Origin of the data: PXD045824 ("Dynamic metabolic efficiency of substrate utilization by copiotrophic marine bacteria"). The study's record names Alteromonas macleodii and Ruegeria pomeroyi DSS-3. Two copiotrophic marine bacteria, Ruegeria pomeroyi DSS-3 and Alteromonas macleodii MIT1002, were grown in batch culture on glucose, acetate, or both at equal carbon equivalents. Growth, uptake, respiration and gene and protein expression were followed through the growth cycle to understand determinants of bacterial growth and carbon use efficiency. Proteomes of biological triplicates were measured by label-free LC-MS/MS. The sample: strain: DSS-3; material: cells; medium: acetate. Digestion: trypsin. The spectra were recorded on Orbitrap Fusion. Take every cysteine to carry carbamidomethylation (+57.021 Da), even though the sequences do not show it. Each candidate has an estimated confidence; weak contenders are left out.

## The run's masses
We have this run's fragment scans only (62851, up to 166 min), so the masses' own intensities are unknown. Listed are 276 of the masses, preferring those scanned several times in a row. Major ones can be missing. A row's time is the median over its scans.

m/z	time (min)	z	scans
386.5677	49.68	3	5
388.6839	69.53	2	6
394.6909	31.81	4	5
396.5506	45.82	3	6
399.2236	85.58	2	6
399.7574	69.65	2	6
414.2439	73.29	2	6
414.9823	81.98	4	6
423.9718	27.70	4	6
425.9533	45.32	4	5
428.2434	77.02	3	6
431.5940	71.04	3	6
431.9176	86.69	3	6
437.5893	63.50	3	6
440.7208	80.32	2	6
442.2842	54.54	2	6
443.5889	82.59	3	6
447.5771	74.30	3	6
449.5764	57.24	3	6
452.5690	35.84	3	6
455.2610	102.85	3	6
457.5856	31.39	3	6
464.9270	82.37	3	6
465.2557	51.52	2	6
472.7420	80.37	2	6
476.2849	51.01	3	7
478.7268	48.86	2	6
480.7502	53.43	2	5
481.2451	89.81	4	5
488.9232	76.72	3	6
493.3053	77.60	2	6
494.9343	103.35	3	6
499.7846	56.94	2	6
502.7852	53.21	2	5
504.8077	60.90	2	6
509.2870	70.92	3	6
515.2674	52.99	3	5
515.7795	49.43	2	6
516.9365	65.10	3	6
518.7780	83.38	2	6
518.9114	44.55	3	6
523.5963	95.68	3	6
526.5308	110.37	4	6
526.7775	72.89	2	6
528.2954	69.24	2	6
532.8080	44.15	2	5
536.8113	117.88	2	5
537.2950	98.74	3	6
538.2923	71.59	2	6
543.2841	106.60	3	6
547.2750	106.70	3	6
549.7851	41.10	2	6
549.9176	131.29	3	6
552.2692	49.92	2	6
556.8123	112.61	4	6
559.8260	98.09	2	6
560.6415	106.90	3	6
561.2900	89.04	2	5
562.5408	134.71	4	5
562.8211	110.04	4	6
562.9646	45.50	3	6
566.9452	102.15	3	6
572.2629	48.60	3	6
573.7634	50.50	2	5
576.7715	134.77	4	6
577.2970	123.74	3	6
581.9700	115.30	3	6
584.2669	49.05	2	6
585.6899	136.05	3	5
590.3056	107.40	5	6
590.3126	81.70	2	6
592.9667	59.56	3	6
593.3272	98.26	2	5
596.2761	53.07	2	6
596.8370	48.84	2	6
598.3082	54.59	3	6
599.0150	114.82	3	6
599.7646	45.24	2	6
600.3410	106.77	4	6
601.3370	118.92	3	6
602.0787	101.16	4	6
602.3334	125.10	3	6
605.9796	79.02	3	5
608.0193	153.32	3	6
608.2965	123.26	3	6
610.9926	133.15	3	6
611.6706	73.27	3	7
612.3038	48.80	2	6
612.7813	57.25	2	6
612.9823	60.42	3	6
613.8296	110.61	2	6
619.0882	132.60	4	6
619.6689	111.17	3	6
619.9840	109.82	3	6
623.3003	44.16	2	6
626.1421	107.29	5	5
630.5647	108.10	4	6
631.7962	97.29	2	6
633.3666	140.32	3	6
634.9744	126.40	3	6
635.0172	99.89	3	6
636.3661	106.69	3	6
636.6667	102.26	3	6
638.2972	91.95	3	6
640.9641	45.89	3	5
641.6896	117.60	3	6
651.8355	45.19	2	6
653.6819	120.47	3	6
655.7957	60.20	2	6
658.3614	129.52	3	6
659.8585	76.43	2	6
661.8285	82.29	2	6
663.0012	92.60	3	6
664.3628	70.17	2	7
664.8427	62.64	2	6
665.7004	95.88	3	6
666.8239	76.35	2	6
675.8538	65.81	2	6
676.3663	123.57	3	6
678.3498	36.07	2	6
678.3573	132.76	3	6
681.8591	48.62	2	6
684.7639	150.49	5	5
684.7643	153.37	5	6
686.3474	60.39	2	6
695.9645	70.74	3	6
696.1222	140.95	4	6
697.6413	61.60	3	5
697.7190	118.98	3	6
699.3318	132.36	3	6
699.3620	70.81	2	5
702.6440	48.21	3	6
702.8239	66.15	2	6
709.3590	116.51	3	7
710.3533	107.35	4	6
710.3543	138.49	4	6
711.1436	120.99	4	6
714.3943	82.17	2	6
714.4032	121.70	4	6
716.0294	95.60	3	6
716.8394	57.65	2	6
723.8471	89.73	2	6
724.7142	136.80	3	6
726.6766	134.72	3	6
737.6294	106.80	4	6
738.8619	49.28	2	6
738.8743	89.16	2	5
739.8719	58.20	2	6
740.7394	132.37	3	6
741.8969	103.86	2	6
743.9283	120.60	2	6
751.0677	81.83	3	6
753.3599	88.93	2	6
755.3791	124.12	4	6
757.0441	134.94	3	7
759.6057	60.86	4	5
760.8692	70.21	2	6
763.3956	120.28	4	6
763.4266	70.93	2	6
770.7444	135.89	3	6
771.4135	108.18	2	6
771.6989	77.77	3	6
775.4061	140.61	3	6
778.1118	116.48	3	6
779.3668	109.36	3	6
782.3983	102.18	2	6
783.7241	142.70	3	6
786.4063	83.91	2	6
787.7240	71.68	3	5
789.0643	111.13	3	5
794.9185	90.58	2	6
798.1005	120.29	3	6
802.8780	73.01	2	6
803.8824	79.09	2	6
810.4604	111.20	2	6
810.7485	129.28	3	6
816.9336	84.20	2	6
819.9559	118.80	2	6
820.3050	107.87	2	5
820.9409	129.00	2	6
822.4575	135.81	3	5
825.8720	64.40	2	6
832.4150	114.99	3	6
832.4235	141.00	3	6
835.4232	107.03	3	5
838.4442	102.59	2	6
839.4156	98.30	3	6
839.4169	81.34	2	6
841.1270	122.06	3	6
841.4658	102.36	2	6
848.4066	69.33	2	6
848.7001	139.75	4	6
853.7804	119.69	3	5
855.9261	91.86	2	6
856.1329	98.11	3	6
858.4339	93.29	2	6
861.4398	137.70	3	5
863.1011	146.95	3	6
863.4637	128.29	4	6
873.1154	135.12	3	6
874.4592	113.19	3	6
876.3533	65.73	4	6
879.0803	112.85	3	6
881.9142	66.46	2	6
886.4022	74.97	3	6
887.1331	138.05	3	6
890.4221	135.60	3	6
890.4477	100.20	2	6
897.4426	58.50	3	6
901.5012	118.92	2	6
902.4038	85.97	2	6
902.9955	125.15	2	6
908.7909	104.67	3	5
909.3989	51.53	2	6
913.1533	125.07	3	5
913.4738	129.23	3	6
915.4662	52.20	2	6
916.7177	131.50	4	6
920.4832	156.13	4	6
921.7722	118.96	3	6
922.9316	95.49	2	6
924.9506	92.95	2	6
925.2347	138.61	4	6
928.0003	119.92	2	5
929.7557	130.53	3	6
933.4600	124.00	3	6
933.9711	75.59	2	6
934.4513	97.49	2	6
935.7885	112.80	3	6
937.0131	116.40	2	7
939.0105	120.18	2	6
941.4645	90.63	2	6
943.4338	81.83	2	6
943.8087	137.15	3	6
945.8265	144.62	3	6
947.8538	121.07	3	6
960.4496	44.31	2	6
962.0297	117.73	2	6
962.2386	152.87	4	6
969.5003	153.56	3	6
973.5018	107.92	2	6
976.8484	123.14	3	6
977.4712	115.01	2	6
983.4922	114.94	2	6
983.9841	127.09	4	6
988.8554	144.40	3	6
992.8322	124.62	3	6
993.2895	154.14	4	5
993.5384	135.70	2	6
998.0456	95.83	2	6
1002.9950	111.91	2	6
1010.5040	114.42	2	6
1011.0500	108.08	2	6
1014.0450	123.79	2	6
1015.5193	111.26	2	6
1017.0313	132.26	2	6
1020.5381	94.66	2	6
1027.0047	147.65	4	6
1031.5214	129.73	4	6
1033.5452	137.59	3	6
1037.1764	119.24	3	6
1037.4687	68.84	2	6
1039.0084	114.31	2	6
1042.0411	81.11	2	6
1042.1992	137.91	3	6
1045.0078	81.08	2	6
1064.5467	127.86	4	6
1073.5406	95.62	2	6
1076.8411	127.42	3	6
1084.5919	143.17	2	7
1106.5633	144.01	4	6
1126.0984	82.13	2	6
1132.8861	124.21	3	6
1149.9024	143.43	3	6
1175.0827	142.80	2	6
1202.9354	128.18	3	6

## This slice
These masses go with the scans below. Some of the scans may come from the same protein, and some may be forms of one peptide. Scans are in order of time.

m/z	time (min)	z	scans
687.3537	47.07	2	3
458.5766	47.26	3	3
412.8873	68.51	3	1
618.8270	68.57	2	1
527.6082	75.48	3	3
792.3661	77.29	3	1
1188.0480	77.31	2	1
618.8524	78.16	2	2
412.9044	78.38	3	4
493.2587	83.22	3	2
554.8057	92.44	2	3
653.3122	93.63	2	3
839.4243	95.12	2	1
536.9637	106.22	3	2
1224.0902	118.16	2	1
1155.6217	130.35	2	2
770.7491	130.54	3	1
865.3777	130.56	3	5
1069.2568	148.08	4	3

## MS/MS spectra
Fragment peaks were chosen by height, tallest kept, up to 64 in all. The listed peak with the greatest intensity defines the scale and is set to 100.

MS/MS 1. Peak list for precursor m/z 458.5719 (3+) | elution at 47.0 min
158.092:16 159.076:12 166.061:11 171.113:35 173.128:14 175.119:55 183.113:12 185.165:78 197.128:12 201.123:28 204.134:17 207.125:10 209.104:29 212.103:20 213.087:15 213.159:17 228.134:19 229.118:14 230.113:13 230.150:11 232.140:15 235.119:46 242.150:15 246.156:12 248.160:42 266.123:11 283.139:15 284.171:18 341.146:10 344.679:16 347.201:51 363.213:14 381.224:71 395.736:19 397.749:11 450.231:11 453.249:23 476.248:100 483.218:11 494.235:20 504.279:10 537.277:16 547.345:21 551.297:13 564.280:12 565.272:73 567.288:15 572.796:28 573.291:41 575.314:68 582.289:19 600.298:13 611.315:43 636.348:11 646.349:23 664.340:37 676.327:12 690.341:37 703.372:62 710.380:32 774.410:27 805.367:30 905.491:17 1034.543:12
Proposed sequence: VAAAGTEAGAVETAR
Conf.: confident, 99%
Assigned peaks: 476.25: y4+ | 575.31: y5+ | 703.37: y7+ | 175.12: y1+ | 347.20: y3+ | 171.11: b2+ | 774.41: y8+ | 453.25: b6-H2O+ | 646.35: y6+ | 494.24: y10-NH3++ | 228.13: int GAV | 582.29: b7-H2O+ | 158.09: y1-NH3+ | 242.15: b3+ | 600.30: b7+ | 230.11: y4-NH3++ | 246.16: y2+
Likely also present: AHGIDAVVTEPHK (3+), giving 209.10: b2+ | 266.12: b3+ | 284.17: y2+ | 381.22: y3+ | 565.27: b6+ | 611.32: y5+ | 664.34: b7+ | 710.38: y6+

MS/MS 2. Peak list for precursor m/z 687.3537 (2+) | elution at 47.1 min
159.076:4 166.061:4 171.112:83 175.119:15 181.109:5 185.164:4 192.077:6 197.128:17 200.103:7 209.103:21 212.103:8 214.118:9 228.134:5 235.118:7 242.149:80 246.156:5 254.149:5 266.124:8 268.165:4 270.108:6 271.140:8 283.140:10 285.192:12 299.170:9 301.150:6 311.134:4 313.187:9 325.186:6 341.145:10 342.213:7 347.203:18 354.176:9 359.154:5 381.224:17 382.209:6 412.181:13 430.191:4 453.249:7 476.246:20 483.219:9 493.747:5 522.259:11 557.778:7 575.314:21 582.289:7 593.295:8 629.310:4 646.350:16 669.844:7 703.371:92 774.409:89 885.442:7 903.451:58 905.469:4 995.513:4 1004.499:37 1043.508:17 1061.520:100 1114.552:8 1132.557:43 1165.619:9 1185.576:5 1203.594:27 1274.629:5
The same neutral mass as scan 1, at another charge and at about the same time. Recurring here: scan 1's y1+, y2+, y3+, y4+, y5+, y6+, y7+ and y8+.
Proposed sequence: VAAAGTEAGAVETAR
Conf.: confident, 99%
Assigned peaks: 1061.52: y11+ | 703.37: y7+ | 774.41: y8+ | 171.11: b2+ | 242.15: b3+ | 903.45: y9+ | 1132.56: y12+ | 1004.50: y10+ | 1203.59: y13+ | 575.31: y5+ | 476.25: y4+ | 347.20: y3+ | 1043.51: y11-H2O+ | 646.35: y6+ | 175.12: y1+ | 285.19: a4+ | 522.26: y11-H2O++ | 299.17: int AGAV | 313.19: b4+ | 214.12: int AAA | 593.30: y13-H2O++ | 1114.55: y12-H2O+ | 271.14: int AAAG | 453.25: b6-H2O+ | 885.44: y9-H2O+ | 200.10: int AAG | 582.29: b7-H2O+ | 557.78: y12-H2O++ | 301.15: int AAGT | 246.16: y2+ | 1185.58: y13-H2O+ | 359.15: int AGTE | 228.13: int GAV | 1274.63: y14+ | 493.75: y10-H2O++ | 629.31: y14-NH3++ | 159.08: int GT
Likely also present: AHGIDAVVTEPHK (2+), giving 209.10: b2+ | 266.12: b3+ | 381.22: y3+ | 995.51: y9+ | 1165.62: y11+

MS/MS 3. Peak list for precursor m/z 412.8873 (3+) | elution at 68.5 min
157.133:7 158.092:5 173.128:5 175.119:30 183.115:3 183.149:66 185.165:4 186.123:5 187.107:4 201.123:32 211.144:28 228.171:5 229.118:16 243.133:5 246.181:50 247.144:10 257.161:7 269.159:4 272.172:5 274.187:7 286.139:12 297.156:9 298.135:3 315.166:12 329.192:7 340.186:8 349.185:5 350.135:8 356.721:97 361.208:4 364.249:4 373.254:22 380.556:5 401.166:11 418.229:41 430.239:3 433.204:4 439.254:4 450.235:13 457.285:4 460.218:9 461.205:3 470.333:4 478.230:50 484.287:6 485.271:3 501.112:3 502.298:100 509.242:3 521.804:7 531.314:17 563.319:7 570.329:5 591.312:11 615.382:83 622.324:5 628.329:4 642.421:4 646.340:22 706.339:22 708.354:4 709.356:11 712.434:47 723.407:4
Proposed sequence: KGEYIDIGDVK
Conf.: confident, 99%
Assigned peaks: 246.18: y2+ | 478.23: b4+ | 418.23: y4+ | 706.34: b6+ | 646.34: y6+ | 531.31: y5+ | 450.24: a4+ | 315.17: b3+ | 286.14: int DIG | 591.31: b5+ | 401.17: int DIGD | 460.22: b4-H2O+ | 297.16: b3-H2O+ | 350.14: int GEY | 563.32: a5+ | 228.17: y2-H2O+ | 186.12: b2+ | 361.21: y3+ | 628.33: y6-H2O+ | 461.21: b4-NH3+
Likely also present: LPIEVVR (2+), giving 175.12: y1+ | 211.14: b2+ | 274.19: y2+ | 373.25: y3+ | 502.30: y4+ | 615.38: y5+ | 712.43: y6+

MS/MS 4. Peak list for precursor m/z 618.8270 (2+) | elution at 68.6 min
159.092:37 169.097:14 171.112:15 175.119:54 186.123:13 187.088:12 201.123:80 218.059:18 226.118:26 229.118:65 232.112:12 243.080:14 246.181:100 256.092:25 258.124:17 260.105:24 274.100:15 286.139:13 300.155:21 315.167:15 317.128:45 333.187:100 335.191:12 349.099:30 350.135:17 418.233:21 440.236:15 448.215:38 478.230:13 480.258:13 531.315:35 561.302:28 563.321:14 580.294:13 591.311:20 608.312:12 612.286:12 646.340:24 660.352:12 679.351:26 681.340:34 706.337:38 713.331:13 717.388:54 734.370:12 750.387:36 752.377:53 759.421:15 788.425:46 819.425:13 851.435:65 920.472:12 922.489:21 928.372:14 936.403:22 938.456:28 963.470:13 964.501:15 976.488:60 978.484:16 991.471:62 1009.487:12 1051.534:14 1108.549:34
The same neutral mass as scan 3, at another charge and at about the same time. The peaks in common include that scan's b3+, b4+, b5+, b6+, y2+, y4+, y5+ and y6+.
Proposed sequence: KGEYIDIGDVK
Conf.: confident, 99%
Assigned peaks: 246.18: y2+ | 991.47: b9+ | 706.34: b6+ | 531.32: y5+ | 1108.55: y10+ | 646.34: y6+ | 922.49: y8+ | 418.23: y4+ | 591.31: b5+ | 350.14: int GEY | 315.17: b3+ | 759.42: y7+ | 563.32: a5+ | 169.10: b2-NH3+ | 1051.53: y9+ | 186.12: b2+ | 819.43: b7+ | 478.23: b4+ | 286.14: int DIG

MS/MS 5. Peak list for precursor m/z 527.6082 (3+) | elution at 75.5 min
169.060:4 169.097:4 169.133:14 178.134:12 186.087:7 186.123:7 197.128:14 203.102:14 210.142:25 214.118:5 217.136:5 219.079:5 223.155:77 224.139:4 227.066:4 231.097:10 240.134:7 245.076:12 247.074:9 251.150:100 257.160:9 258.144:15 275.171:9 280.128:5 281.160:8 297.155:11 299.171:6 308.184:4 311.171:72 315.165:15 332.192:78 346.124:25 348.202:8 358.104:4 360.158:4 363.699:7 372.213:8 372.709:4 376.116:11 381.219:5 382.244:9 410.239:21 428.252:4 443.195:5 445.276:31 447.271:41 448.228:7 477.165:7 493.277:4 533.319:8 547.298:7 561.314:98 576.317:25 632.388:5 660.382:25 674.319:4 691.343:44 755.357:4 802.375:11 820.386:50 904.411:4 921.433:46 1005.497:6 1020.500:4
Proposed sequence: HIPVNVTEDMIGQK
Conf.: confident, 99%
Assigned peaks: 251.15: b2+ | 561.31: b5+ | 332.19: y3+ | 223.16: a2+ | 311.17: int PVN | 820.39: y7+ | 921.43: y8+ | 691.34: y6+ | 447.27: b4+ | 445.28: y4+ | 346.12: int TED | 660.38: b6+ | 576.32: y5+ | 410.24: int PVNV | 258.14: y2-NH3+ | 315.17: y3-NH3+ | 203.10: int TE-CO | 197.13: int PV | 169.13: int PV-CO | 245.08: int ED | 376.12: int EDM | 802.38: y7-H2O+ | 231.10: int TE | 275.17: y2+ | 247.07: int DM | 257.16: y2-H2O+ | 533.32: a5+ | 372.21: b7-H2O++ | 281.16: b5++ | 348.20: b3+ | 477.17: int TEDM | 186.09: int GQ | 186.12: int VN-CO | 1005.50: b9+ | 299.17: int IGQ | 214.12: int VN | 219.08: int DM-CO | 632.39: a6+ | 381.22: b7++ | 358.10: int EDM-H2O | 227.07: int ED-H2O | 360.16: int DMI | 904.41: y8-NH3+ | 1020.50: y9+ | 674.32: y6-NH3+ | 224.14: b4++ | 428.25: y4-NH3+

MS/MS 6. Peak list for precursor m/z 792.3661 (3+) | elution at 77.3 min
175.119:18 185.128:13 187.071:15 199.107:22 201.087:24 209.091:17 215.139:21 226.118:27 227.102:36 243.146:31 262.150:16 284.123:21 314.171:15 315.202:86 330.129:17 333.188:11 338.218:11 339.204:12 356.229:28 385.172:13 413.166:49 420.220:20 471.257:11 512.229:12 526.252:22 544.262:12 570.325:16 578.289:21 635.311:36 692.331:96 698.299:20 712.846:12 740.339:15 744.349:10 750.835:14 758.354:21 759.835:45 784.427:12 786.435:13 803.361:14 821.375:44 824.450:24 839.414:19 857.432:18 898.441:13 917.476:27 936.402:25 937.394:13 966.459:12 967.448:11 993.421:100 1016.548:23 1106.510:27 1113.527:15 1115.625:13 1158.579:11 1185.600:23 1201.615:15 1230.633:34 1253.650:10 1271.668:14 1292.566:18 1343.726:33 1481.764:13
Proposed sequence: IAEETVDVPEGELGDEGGGTSASR
Conf.: confident, 99%
Assigned peaks: 993.42: y11+ | 692.33: y8+ | 413.17: int PEGE | 759.84: y16++ | 821.38: y9+ | 227.10: int PE | 635.31: y7+ | 1106.51: y12+ | 936.40: y10+ | 201.09: int AE | 199.11: int PE-CO | 526.25: b5-H2O+ | 284.12: int PEG | 758.35: b7+ | 578.29: y6+ | 420.22: y4+ | 839.41: b8-H2O+ | 175.12: y1+ | 1292.57: y14+ | 857.43: b8+ | 209.09: int PE-H2O | 330.13: int AEE | 262.15: y2+ | 314.17: b3+ | 740.34: b7-H2O+ | 187.07: int EG | 750.84: y16-H2O++ | 803.36: y9-H2O+ | 185.13: b2+ | 544.26: b5+ | 333.19: y3+

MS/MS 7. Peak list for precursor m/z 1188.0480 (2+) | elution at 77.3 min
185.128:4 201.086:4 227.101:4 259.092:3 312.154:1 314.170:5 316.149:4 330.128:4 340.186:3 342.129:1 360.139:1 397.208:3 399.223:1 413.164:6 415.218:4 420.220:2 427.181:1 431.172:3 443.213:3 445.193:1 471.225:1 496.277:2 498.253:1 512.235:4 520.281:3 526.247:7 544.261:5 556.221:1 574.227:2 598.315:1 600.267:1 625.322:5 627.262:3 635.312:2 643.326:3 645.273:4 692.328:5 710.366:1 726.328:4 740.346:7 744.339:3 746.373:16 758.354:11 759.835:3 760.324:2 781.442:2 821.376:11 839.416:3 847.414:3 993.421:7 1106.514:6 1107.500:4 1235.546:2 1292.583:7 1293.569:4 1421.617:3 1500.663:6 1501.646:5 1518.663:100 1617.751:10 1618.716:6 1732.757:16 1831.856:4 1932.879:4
Same neutral mass as scan 6, in a different charge state and at about the same time. The peaks in common include that scan's y4+, y7+, y8+, y9+, y11+, y12+, y14+ and y16++.
Proposed sequence: IAEETVDVPEGELGDEGGGTSASR
Conf.: confident, 99%
Assigned peaks: 1518.66: y16+ | 1732.76: y18+ | 821.38: y9+ | 758.35: b7+ | 1617.75: y17+ | 526.25: b5-H2O+ | 993.42: y11+ | 1292.58: y14+ | 740.35: b7-H2O+ | 413.16: int PEGE | 1500.66: y16-H2O+ | 1106.51: y12+ | 314.17: b3+ | 544.26: b5+ | 625.32: b6-H2O+ | 692.33: y8+ | 1501.65: y16-NH3+ | 201.09: int AE | 415.22: a4+ | 316.15: int TVD | 1831.86: y19+ | 330.13: int AEE | 185.13: b2+ | 1932.88: y20+ | 227.10: int PE | 839.42: b8-H2O+ | 259.09: int EE | 643.33: b6+ | 1421.62: y15+ | 759.84: y16++ | 443.21: b4+ | 1235.55: y13+ | 420.22: y4+ | 635.31: y7+ | 312.15: int DVP | 342.13: int EET-H2O | 445.19: int ETVD | 360.14: int EET

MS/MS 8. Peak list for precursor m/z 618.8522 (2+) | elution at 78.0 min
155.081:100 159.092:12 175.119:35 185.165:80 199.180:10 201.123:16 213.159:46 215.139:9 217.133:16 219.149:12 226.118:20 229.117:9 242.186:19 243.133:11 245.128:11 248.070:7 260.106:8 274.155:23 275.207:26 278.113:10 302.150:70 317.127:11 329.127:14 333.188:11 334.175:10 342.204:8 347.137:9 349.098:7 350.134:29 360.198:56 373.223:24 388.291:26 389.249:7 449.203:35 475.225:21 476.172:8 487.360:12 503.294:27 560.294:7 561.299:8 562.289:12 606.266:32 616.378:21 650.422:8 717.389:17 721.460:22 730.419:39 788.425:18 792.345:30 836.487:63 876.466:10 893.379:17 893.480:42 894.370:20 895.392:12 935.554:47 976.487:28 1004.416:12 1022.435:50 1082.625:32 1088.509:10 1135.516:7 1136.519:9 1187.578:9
Proposed sequence: GPFVDAYVLKK
Conf.: confident, 99%
Assigned peaks: 155.08: b2+ | 302.15: b3+ | 836.49: y7+ | 935.55: y8+ | 449.20: int VDAY | 1082.63: y9+ | 350.13: int DAY | 388.29: y3+ | 275.21: y2+ | 274.16: a3+ | 721.46: y6+ | 487.36: y4+ | 334.18: int AYV | 650.42: y5+
Likely also present: VLETWMDGQR (2+), giving 175.12: y1+ | 213.16: b2+ | 342.20: b3+ | 360.20: y3+ | 475.23: y4+ | 606.27: y5+ | 792.35: y6+ | 1022.44: y8+ | 1135.52: y9+

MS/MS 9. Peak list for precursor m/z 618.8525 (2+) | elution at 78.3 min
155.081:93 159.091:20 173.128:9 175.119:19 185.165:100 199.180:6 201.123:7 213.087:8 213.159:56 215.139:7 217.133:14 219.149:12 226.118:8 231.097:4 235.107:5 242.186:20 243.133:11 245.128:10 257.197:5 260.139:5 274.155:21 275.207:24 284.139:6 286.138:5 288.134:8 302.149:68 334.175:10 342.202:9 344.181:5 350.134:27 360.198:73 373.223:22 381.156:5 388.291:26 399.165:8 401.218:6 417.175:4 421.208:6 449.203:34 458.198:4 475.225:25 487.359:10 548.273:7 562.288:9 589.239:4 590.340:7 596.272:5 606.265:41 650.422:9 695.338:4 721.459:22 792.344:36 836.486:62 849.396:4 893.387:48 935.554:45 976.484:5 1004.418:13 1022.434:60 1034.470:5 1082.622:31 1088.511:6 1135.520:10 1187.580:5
The same precursor as scan 8 and at about the same time. Recurring here: that scan's y2+, y3+, y4+, y5+, y6+, y7+, y8+ and y9+.
Proposed sequence: GPFVDAYVLKK
Conf.: confident, 99%
Assigned peaks: 155.08: b2+ | 302.15: b3+ | 836.49: y7+ | 935.55: y8+ | 449.20: int VDAY | 1082.62: y9+ | 350.13: int DAY | 388.29: y3+ | 275.21: y2+ | 721.46: y6+ | 373.22: a4+ | 274.16: a3+ | 487.36: y4+ | 334.18: int AYV | 650.42: y5+ | 590.34: y10++ | 401.22: b4+ | 284.14: b3-H2O+ | 286.14: int VDA | 257.20: y2-H2O+
Likely also present: VLETWMDGQR (2+), giving 175.12: y1+ | 213.16: b2+ | 342.20: b3+ | 360.20: y3+ | 475.23: y4+ | 606.27: y5+ | 792.34: y6+ | 893.39: y7+ | 1022.43: y8+ | 1135.52: y9+

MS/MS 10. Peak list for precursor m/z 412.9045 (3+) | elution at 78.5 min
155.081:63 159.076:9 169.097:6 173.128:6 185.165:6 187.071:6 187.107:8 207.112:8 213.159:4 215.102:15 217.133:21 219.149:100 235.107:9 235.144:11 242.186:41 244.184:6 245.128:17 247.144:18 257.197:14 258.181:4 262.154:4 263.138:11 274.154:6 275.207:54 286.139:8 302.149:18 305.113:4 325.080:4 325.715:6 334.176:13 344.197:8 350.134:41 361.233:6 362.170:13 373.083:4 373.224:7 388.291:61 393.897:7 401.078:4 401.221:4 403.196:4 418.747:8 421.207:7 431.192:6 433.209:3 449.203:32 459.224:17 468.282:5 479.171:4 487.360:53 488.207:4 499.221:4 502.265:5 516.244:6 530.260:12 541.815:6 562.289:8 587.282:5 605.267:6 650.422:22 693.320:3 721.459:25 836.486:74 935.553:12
Same neutral mass as scan 9, in a different charge state and at about the same time. Recurring here: scan 9's b4+, y2+, y3+, y4+, y5+, y6+, y7+ and y8+.
Proposed sequence: GPFVDAYVLKK
Conf.: confident, 99%
Assigned peaks: 219.15: int FV-CO | 836.49: y7+ | 155.08: b2+ | 388.29: y3+ | 275.21: y2+ | 487.36: y4+ | 350.13: int DAY | 242.19: int LK | 449.20: int VDAY | 721.46: y6+ | 650.42: y5+ | 217.13: int PF-CO | 302.15: b3+ | 247.14: int FV | 245.13: int PF | 459.22: int PFVD | 215.10: int VD | 257.20: y2-H2O+ | 362.17: int FVD | 334.18: int AYV | 530.26: int PFVDA | 935.55: y8+ | 235.14: int YV-CO | 263.14: int YV | 235.11: int AY | 159.08: int DA-CO | 344.20: int PFV | 207.11: int AY-CO | 187.11: int VD-CO | 286.14: int VDA | 418.75: y7++ | 393.90: y10+++ | 373.22: a4+ | 325.72: y5++ | 516.24: b5+ | 274.15: a3+ | 185.17: int VL-CO | 187.07: int DA | 541.82: y9++ | 244.18: y4++ | 361.23: y6++ | 468.28: y8++ | 587.28: b6+ | 258.18: y2-NH3+ | 401.22: b4+ | 213.16: int VL | 693.32: int PFVDAY | 433.21: int FVDA

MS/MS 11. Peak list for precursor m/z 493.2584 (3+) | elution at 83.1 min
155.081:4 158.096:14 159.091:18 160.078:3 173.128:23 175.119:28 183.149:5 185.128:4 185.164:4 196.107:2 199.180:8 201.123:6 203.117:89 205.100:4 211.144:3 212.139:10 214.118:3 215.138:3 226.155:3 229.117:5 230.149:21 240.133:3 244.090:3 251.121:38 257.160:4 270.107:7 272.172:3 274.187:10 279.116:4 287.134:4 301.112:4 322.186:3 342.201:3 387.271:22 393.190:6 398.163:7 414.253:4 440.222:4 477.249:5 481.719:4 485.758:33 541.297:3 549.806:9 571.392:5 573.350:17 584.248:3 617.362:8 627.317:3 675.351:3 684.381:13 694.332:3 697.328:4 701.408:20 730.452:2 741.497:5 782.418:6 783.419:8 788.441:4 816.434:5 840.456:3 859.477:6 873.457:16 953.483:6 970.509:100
Proposed sequence: FMTKPGDQWLVR
Conf.: confident, 99%
Assigned peaks: 970.51: y8+ | 251.12: a2+ | 485.76: y8++ | 175.12: y1+ | 387.27: y3+ | 230.15: int TK | 701.41: y5+ | 159.09: Imm-W | 573.35: y4+ | 873.46: y7+ | 684.38: y5-NH3+ | 274.19: y2+ | 212.14: int TK-H2O | 549.81: y9++ | 270.11: int PGD | 953.48: y8-NH3+ | 816.43: y6+ | 477.25: y8-NH3++ | 279.12: b2+ | 155.08: int PG | 301.11: int GDQ | 257.16: y2-NH3+ | 697.33: int PGDQWL | 584.25: int PGDQW | 226.16: int KP | 541.30: y9-NH3++

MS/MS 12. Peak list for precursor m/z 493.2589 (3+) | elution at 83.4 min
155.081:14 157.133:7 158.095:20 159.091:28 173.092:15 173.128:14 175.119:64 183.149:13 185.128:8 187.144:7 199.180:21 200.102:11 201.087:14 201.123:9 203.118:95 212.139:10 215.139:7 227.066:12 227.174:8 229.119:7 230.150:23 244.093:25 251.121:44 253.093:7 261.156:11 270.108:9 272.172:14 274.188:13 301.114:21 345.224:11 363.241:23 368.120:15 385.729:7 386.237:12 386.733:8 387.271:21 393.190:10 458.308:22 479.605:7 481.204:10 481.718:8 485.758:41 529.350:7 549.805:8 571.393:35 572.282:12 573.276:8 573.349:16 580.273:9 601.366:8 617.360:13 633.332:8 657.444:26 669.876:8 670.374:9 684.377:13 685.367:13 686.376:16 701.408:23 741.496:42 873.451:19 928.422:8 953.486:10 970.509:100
The same precursor as scan 11 and at about the same time. The peaks in common include that scan's y2+, y3+, y4+, y5+, y7+, y8+, y8++ and y9++.
Proposed sequence: FMTKPGDQWLVR
Conf.: confident, 99%
Assigned peaks: 970.51: y8+ | 175.12: y1+ | 251.12: a2+ | 485.76: y8++ | 159.09: Imm-W | 701.41: y5+ | 301.11: int GDQ | 387.27: y3+ | 873.45: y7+ | 573.35: y4+ | 274.19: y2+ | 684.38: y5-NH3+ | 953.49: y8-NH3+ | 270.11: int PGD | 549.81: y9++

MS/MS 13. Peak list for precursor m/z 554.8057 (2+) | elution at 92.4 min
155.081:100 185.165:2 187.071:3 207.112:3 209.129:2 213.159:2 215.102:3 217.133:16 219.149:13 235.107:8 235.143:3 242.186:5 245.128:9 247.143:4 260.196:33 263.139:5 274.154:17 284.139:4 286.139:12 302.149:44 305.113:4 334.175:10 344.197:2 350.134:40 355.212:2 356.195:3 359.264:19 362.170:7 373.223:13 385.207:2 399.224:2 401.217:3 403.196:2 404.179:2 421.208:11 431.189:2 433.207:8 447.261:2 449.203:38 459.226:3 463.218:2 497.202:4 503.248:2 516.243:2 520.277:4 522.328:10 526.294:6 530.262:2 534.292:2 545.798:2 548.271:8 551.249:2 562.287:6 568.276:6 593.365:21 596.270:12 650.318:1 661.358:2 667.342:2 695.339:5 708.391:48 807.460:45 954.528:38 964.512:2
Relative to scan 8, this peptide measures about 128.09 Da lighter. Shared peaks include scan 8's b2+ and b3+. Moved by the same mass: scan 8's y3+ to 260.20 (y2+ here), y4+ to 359.26 (y3+ here), y5+ to 522.33 (y4+ here), y6+ to 593.37 (y5+ here), y7+ to 708.39 (y6+ here).
Proposed sequence: GPFVDAYVLK
Conf.: confident, 99%
Assigned peaks: 155.08: b2+ | 708.39: y6+ | 807.46: y7+ | 302.15: b3+ | 350.13: int DAY | 449.20: int VDAY | 954.53: y8+ | 260.20: y2+ | 593.37: y5+ | 359.26: y3+ | 274.15: a3+ | 217.13: int PF-CO | 373.22: a4+ | 219.15: int FV-CO | 286.14: int VDA | 334.18: int AYV | 522.33: y4+ | 245.13: int PF | 433.21: int FVDA | 235.11: int AY | 362.17: int FVD | 526.29: y9++ | 263.14: int YV | 242.19: y2-H2O+ | 284.14: b3-H2O+ | 247.14: int FV | 215.10: int VD | 459.23: int PFVD | 401.22: b4+ | 235.14: int YV-CO | 187.07: int DA | 207.11: int AY-CO | 344.20: int PFV | 185.17: int VL-CO | 545.80: parent-H2O++ | 530.26: int PFVDA | 213.16: int VL | 516.24: b5+ | 447.26: int AYVL

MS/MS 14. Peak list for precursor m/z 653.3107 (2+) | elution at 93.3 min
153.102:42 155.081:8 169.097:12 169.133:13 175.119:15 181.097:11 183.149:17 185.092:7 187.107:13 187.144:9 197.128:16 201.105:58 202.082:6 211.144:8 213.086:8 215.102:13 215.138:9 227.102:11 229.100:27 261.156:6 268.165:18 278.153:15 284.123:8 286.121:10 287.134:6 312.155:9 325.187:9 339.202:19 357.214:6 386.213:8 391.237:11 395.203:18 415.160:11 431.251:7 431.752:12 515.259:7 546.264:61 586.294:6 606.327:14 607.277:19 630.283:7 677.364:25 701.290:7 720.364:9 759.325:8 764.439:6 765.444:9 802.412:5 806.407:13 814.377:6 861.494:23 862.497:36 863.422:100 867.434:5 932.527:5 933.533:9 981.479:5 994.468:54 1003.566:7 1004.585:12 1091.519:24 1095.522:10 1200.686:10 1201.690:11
Proposed sequence: VDPMGEASQLMK
Conf.: confident, 99%
Assigned peaks: 863.42: y8+ | 546.26: y10++ | 994.47: y9+ | 677.36: y6+ | 1091.52: y10+ | 278.15: y2+ | 606.33: y5+ | 187.11: a2+ | 215.10: b2+ | 806.41: y7+ | 391.24: y3+ | 286.12: int PMG | 312.16: b3+ | 287.13: int ASQ

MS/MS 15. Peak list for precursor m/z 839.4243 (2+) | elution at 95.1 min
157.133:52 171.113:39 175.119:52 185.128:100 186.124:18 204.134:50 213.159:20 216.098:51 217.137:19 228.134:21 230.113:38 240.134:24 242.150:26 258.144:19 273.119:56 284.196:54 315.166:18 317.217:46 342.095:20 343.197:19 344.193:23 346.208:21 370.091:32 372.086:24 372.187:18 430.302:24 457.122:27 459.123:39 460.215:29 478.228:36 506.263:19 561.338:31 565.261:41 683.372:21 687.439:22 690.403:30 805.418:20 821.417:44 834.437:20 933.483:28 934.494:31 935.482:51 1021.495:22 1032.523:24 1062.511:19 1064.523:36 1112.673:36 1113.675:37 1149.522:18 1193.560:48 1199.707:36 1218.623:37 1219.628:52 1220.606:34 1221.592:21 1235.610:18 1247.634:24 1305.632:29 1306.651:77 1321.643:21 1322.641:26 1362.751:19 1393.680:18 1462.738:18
Proposed sequence: SQGVIEMQDSAMIIR
Conf.: probable, 90%
Assigned peaks: 1306.65: y11+ | 273.12: b3+ | 175.12: y1+ | 216.10: b2+ | 1193.56: y10+ | 1064.52: y9+ | 934.49: y8+ M+1 | 690.40: y6+ | 933.48: y8+ | 344.19: a4+ | 805.42: y7+ | 372.19: b4+ | 1462.74: y13+
Likely also present: GEKYSPSQISAVILGK (2+), giving 204.13: y2+ | 315.17: b3+ | 317.22: y3+ | 430.30: y4+ | 478.23: b4+ | 565.26: b5+ | 687.44: y7+ | 1112.67: y11+ | 1247.63: b12+

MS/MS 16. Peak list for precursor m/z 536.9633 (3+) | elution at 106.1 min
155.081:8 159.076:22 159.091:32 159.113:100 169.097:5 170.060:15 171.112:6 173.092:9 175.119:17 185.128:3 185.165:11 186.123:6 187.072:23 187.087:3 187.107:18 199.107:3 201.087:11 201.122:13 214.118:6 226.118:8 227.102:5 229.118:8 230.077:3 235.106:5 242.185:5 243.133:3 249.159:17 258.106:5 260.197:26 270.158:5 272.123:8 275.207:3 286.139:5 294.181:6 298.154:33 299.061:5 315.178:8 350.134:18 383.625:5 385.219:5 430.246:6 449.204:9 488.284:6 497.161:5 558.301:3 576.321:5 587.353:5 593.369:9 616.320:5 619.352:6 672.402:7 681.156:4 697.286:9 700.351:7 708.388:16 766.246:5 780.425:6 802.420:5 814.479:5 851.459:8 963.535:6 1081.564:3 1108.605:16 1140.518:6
Compared with scan 13, this peptide measures about 500.27 Da heavier. Shared peaks include that scan's y2+, y5+ and y6+. Moved by the same mass: scan 13's b3+ to 802.42 (b7+ here).
Proposed sequence: SVWKGPFVDAYVLK
Conf.: confident, 99%
Assigned peaks: 159.11: a2+ | 159.09: Imm-W | 260.20: y2+ | 187.11: b2+ | 350.13: int DAY | 708.39: y6+ | 1108.61: y10+ | 449.20: int VDAY | 593.37: y5+ | 430.25: int KGPF | 242.19: y2-H2O+ | 286.14: int VDA | 169.10: b2-H2O+ | 802.42: b7+ | 558.30: b5+

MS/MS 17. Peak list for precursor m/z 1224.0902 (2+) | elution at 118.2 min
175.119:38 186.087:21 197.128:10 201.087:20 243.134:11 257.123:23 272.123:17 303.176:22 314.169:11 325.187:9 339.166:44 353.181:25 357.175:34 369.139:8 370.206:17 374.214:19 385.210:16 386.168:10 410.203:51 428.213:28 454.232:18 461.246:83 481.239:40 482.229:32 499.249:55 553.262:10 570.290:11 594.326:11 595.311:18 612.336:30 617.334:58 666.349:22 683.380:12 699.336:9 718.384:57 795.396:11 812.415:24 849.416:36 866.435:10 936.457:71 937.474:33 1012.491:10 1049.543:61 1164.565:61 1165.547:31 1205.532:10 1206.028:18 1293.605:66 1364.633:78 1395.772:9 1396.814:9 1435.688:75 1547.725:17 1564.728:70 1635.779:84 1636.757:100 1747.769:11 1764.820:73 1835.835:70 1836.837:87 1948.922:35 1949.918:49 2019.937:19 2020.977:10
Proposed sequence: ELNAALAEAEAAEDLSMTGVSAQR
Conf.: confident, 99%
Assigned peaks: 1836.84: y18+ M+1 | 1635.78: y16+ | 461.25: y4+ | 1364.63: y13+ | 1435.69: y14+ | 1764.82: y17+ | 936.46: y9+ | 1564.73: y15+ | 1835.84: y18+ | 1293.61: y12+ | 1164.57: y11+ | 1049.54: y10+ | 617.33: y6+ | 718.38: y7+ | 499.25: b5+ | 410.20: b4-H2O+ | 1949.92: y19+ M+1 | 339.17: b3-H2O+ | 481.24: b5-H2O+ | 175.12: y1+ | 849.42: y8+ | 1948.92: y19+ | 357.18: b3+ | 482.23: b5-NH3+ | 612.34: b6+ | 428.21: b4+ | 812.42: b8+ | 257.12: int NAA | 303.18: y2+ | 666.35: b7-NH3+ | 186.09: int NA | 201.09: int AE | 2019.94: y20+ | 374.21: y3+ | 595.31: b6-NH3+ | 272.12: int AEA | 370.21: int LNAA | 385.21: int ALAE | 683.38: b7+ | 314.17: int LAE | 795.40: b8-NH3+ | 594.33: b6-H2O+ | 243.13: b2+ | 1747.77: y17-NH3+ | 1012.49: b10+ | 866.44: b9-NH3+

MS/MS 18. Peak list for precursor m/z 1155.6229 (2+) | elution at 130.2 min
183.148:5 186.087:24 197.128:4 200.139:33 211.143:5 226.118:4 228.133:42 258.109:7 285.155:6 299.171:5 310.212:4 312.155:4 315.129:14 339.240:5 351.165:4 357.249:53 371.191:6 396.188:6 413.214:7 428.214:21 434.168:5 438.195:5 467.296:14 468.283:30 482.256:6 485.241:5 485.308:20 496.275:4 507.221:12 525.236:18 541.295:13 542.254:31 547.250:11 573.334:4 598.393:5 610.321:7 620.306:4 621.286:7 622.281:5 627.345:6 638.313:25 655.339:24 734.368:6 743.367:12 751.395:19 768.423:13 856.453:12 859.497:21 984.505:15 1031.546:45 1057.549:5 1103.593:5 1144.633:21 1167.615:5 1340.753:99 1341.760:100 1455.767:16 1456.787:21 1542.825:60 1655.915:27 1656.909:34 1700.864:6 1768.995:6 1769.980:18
Proposed sequence: NLGQELLSDPVIGDNFIQPLK
Conf.: confident, 99%
Assigned peaks: 1341.76: y12+ M+1 | 1340.75: y12+ | 1542.83: y14+ | 357.25: y3+ | 1031.55: y9+ | 228.13: b2+ | 1656.91: y15+ M+1 | 200.14: a2+ | 542.25: b5+ | 468.28: y4-NH3+ | 1655.92: y15+ | 638.31: b6-NH3+ | 186.09: int GQ | 655.34: b6+ | 428.21: int LGQE | 859.50: y7+ | 1144.63: y10+ | 485.31: y4+ | 751.40: b7-NH3+ | 525.24: b5-NH3+ | 1455.77: y13+ | 315.13: int GQE | 467.30: y4-H2O+ | 768.42: b7+ | 413.21: b4+ | 258.11: int QE | 1769.00: y16+ | 396.19: b4-NH3+ | 627.35: a6+ | 371.19: int QEL | 285.16: b3+ | 482.26: int PVIGD | 434.17: int GDNF | 299.17: int LGQ | 598.39: y5+ | 183.15: int PL-CO | 211.14: int PL | 339.24: y3-H2O+ | 197.13: int PV | 310.21: int PVI | 312.16: int DPV | 226.12: int QP

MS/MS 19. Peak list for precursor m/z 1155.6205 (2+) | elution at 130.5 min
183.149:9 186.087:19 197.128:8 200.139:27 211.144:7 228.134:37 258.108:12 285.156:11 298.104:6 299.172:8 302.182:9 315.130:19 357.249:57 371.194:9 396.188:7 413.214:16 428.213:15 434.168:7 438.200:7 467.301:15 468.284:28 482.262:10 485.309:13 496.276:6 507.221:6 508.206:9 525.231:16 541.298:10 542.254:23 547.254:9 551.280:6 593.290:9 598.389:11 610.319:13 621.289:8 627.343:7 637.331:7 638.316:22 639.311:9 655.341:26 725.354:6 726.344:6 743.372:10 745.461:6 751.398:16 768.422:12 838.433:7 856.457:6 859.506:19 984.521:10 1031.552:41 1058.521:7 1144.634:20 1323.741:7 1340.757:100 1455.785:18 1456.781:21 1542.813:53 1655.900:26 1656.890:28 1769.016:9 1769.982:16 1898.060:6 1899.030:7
The same precursor as scan 18 and at about the same time. The peaks in common include scan 18's y5+, y7+, y9+, y10+, y12+, y13+, y14+ and y15+.
Proposed sequence: NLGQELLSDPVIGDNFIQPLK
Conf.: confident, 99%
Assigned peaks: 1340.76: y12+ | 357.25: y3+ | 1542.81: y14+ | 1031.55: y9+ | 228.13: b2+ | 468.28: y4-NH3+ | 1656.89: y15+ M+1 | 200.14: a2+ | 655.34: b6+ | 1655.90: y15+ | 542.25: b5+ | 638.32: b6-NH3+ | 1456.78: y13+ M+1 | 1144.63: y10+ | 859.51: y7+ | 186.09: int GQ | 315.13: int GQE | 1455.79: y13+ | 525.23: b5-NH3+ | 751.40: b7-NH3+ | 413.21: b4+ | 467.30: y4-H2O+ | 428.21: int LGQE | 485.31: y4+ | 768.42: b7+ | 258.11: int QE | 285.16: b3+ | 598.39: y5+ | 482.26: int PVIGD | 371.19: int QEL | 183.15: int PL-CO | 197.13: int PV | 299.17: int LGQ | 434.17: int GDNF | 627.34: a6+ | 637.33: b6-H2O+ | 211.14: int PL | 838.43: b8-NH3+ | 1323.74: y12-NH3+ | 396.19: b4-NH3+ | 745.46: y6+

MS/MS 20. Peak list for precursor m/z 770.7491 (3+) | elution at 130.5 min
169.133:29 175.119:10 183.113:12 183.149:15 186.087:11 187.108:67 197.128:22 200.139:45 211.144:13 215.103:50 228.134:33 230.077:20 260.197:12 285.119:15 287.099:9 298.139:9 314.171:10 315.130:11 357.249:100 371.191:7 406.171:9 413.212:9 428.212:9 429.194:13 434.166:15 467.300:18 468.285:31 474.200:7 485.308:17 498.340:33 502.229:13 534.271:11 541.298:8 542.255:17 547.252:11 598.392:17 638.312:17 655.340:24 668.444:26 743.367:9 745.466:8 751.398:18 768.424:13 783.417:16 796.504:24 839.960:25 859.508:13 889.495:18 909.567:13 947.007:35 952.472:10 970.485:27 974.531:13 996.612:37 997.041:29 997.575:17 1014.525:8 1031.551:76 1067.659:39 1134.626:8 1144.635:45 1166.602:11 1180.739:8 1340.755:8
The same neutral mass as scan 19, at another charge and at about the same time. Shared peaks include that scan's y3+, y4+, y5+, y6+, y7+, y9+, y10+ and y12+.
Proposed sequence: NLGQELLSDPVIGDNFIQPLK
Conf.: confident, 99%
Assigned peaks: 357.25: y3+ | 1031.55: y9+ | 1144.64: y10+ | 200.14: a2+ | 228.13: b2+ | 468.29: y4-NH3+ | 169.13: int PV-CO | 970.49: b9+ | 655.34: b6+ | 197.13: int PV | 230.08: int DN | 751.40: b7-NH3+ | 467.30: y4-H2O+ | 542.26: b5+ | 598.39: y5+ | 485.31: y4+ | 638.31: b6-NH3+ | 183.15: int PL-CO | 434.17: int GDNF | 859.51: y7+ | 974.53: y8+ | 211.14: int PL | 768.42: b7+ | 260.20: y2+ | 315.13: int GQE | 1166.60: b11+ | 186.09: int GQ | 952.47: b9-H2O+ | 413.21: b4+ | 287.10: int GDN | 428.21: int LGQE | 745.47: y6+ | 1340.76: y12+ | 1014.53: y9-NH3+ | 371.19: int QEL

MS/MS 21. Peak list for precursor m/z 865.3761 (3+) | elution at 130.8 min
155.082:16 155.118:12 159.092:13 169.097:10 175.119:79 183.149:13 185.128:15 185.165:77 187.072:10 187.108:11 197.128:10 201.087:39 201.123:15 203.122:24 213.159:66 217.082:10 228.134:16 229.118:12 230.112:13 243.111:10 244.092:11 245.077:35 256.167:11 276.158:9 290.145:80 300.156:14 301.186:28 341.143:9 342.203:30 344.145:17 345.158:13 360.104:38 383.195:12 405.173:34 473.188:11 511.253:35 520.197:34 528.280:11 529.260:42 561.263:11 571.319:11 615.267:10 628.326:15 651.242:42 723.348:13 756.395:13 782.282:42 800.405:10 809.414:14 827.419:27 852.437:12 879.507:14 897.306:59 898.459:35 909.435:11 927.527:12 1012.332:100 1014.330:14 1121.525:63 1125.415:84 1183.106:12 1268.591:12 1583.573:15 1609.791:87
Proposed sequence: EAVTGAVQAAIDEDVLDDMMDDDR
Conf.: confident, 99%
Assigned peaks: 1012.33: y8+ | 1125.42: y9+ | 290.15: y2+ | 175.12: y1+ | 185.17: int VL-CO | 213.16: int VL | 897.31: y7+ | 782.28: y6+ | 529.26: b6+ | 651.24: y5+ | 201.09: b2+ | 360.10: int DED | 245.08: int DE | 898.46: b10+ | 511.25: b6-H2O+ | 520.20: y4+ | 405.17: y3+ | 827.42: b9+ | 344.15: int EDV | 228.13: int VQ | 628.33: b7+ | 185.13: int AI | 1583.57: y13+ | 201.12: int VT | 809.41: b9-H2O+ | 300.16: b3+ | 230.11: int TGA | 756.40: b8+ | 229.12: int ID | 383.20: b4-H2O+ | 256.17: int AAI | 473.19: int IDED | 217.08: int DE-CO

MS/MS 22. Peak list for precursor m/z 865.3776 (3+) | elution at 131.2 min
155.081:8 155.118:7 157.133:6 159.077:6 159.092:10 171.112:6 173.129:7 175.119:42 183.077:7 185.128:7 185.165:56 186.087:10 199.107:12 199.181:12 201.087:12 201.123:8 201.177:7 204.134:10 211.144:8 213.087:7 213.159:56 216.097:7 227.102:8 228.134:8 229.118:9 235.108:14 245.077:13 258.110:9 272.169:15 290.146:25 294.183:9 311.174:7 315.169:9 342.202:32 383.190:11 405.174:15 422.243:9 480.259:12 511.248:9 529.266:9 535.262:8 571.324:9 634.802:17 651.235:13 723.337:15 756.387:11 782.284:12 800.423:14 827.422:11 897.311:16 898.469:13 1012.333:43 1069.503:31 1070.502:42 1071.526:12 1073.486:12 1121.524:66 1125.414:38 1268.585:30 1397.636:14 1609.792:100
The same precursor as scan 21 and at about the same time. The peaks in common include scan 21's y1+, y2+, y3+, y5+, y6+, y7+, y8+ and y9+.
Proposed sequence: EAVTGAVQAAIDEDVLDDMMDDDR
Conf.: confident, 99%
Assigned peaks: 1012.33: y8+ | 175.12: y1+ | 1125.41: y9+ | 290.15: y2+ | 897.31: y7+ | 405.17: y3+ | 651.24: y5+ | 898.47: b10+ | 201.09: b2+ | 782.28: y6+ | 827.42: b9+ | 383.19: b4-H2O+ | 756.39: b8+ | 511.25: b6-H2O+ | 529.27: b6+ | 228.13: int GAV | 183.08: b2-H2O+

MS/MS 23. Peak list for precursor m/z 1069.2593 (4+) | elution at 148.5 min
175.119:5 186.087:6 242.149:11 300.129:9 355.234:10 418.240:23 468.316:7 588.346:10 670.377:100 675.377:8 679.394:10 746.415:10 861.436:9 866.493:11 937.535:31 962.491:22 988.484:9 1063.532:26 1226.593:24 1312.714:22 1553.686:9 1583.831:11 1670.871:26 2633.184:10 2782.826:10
Proposed sequence: no confident match

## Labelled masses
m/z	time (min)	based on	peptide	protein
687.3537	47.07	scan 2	VAAAGTEAGAVETAR	Mechanosensitive ion channel family protein (Q5LVY7)
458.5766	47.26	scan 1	VAAAGTEAGAVETAR	Mechanosensitive ion channel family protein (Q5LVY7)
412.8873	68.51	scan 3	KGEYIDIGDVK	Mechanosensitive ion channel family protein (Q5LVY7)
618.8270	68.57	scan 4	KGEYIDIGDVK	Mechanosensitive ion channel family protein (Q5LVY7)
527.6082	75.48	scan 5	HIPVNVTEDMIGQK	rpsS
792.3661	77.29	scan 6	IAEETVDVPEGELGDEGGGTSASR	Mechanosensitive ion channel family protein (Q5LVY7)
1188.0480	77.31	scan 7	IAEETVDVPEGELGDEGGGTSASR	Mechanosensitive ion channel family protein (Q5LVY7)
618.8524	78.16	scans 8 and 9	GPFVDAYVLKK	rpsS
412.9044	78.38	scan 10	GPFVDAYVLKK	rpsS
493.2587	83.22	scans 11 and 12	FMTKPGDQWLVR	Mechanosensitive ion channel family protein (Q5LVY7)
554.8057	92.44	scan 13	GPFVDAYVLK	rpsS
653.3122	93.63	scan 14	VDPMGEASQLMK	Mechanosensitive ion channel family protein (Q5LVY7)
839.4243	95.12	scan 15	SQGVIEMQDSAMIIR	Mechanosensitive ion channel family protein (Q5LVY7)
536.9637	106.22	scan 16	SVWKGPFVDAYVLK	rpsS
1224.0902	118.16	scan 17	ELNAALAEAEAAEDLSMTGVSAQR	Mechanosensitive ion channel family protein (Q5LVY7)
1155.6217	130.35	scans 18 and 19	NLGQELLSDPVIGDNFIQPLK	Mechanosensitive ion channel family protein (Q5LVY7)
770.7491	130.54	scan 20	NLGQELLSDPVIGDNFIQPLK	Mechanosensitive ion channel family protein (Q5LVY7)
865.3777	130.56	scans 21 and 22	EAVTGAVQAAIDEDVLDDMMDDDR	Mechanosensitive ion channel family protein (Q5LVY7)
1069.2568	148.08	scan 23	no label	-

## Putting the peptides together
- Scans 1, 2, 3, 4, 6, 7, 11, 12, 14, 15, 17, 18, 19, 20, 21 and 22: 9 peptides of Mechanosensitive ion channel family protein (SPO0557, Q5LVY7). These scans cover residues 102-128, 442-465, 535-558, 629-639, 701-736, 739-750 and 792-815 of its 815 residues.
- Scans 5, 8, 9, 10, 13 and 16: 4 peptides of Small ribosomal subunit protein uS19 (rpsS, Q5LW58). These scans cover residues 4-18 and 57-70 of its 92 residues.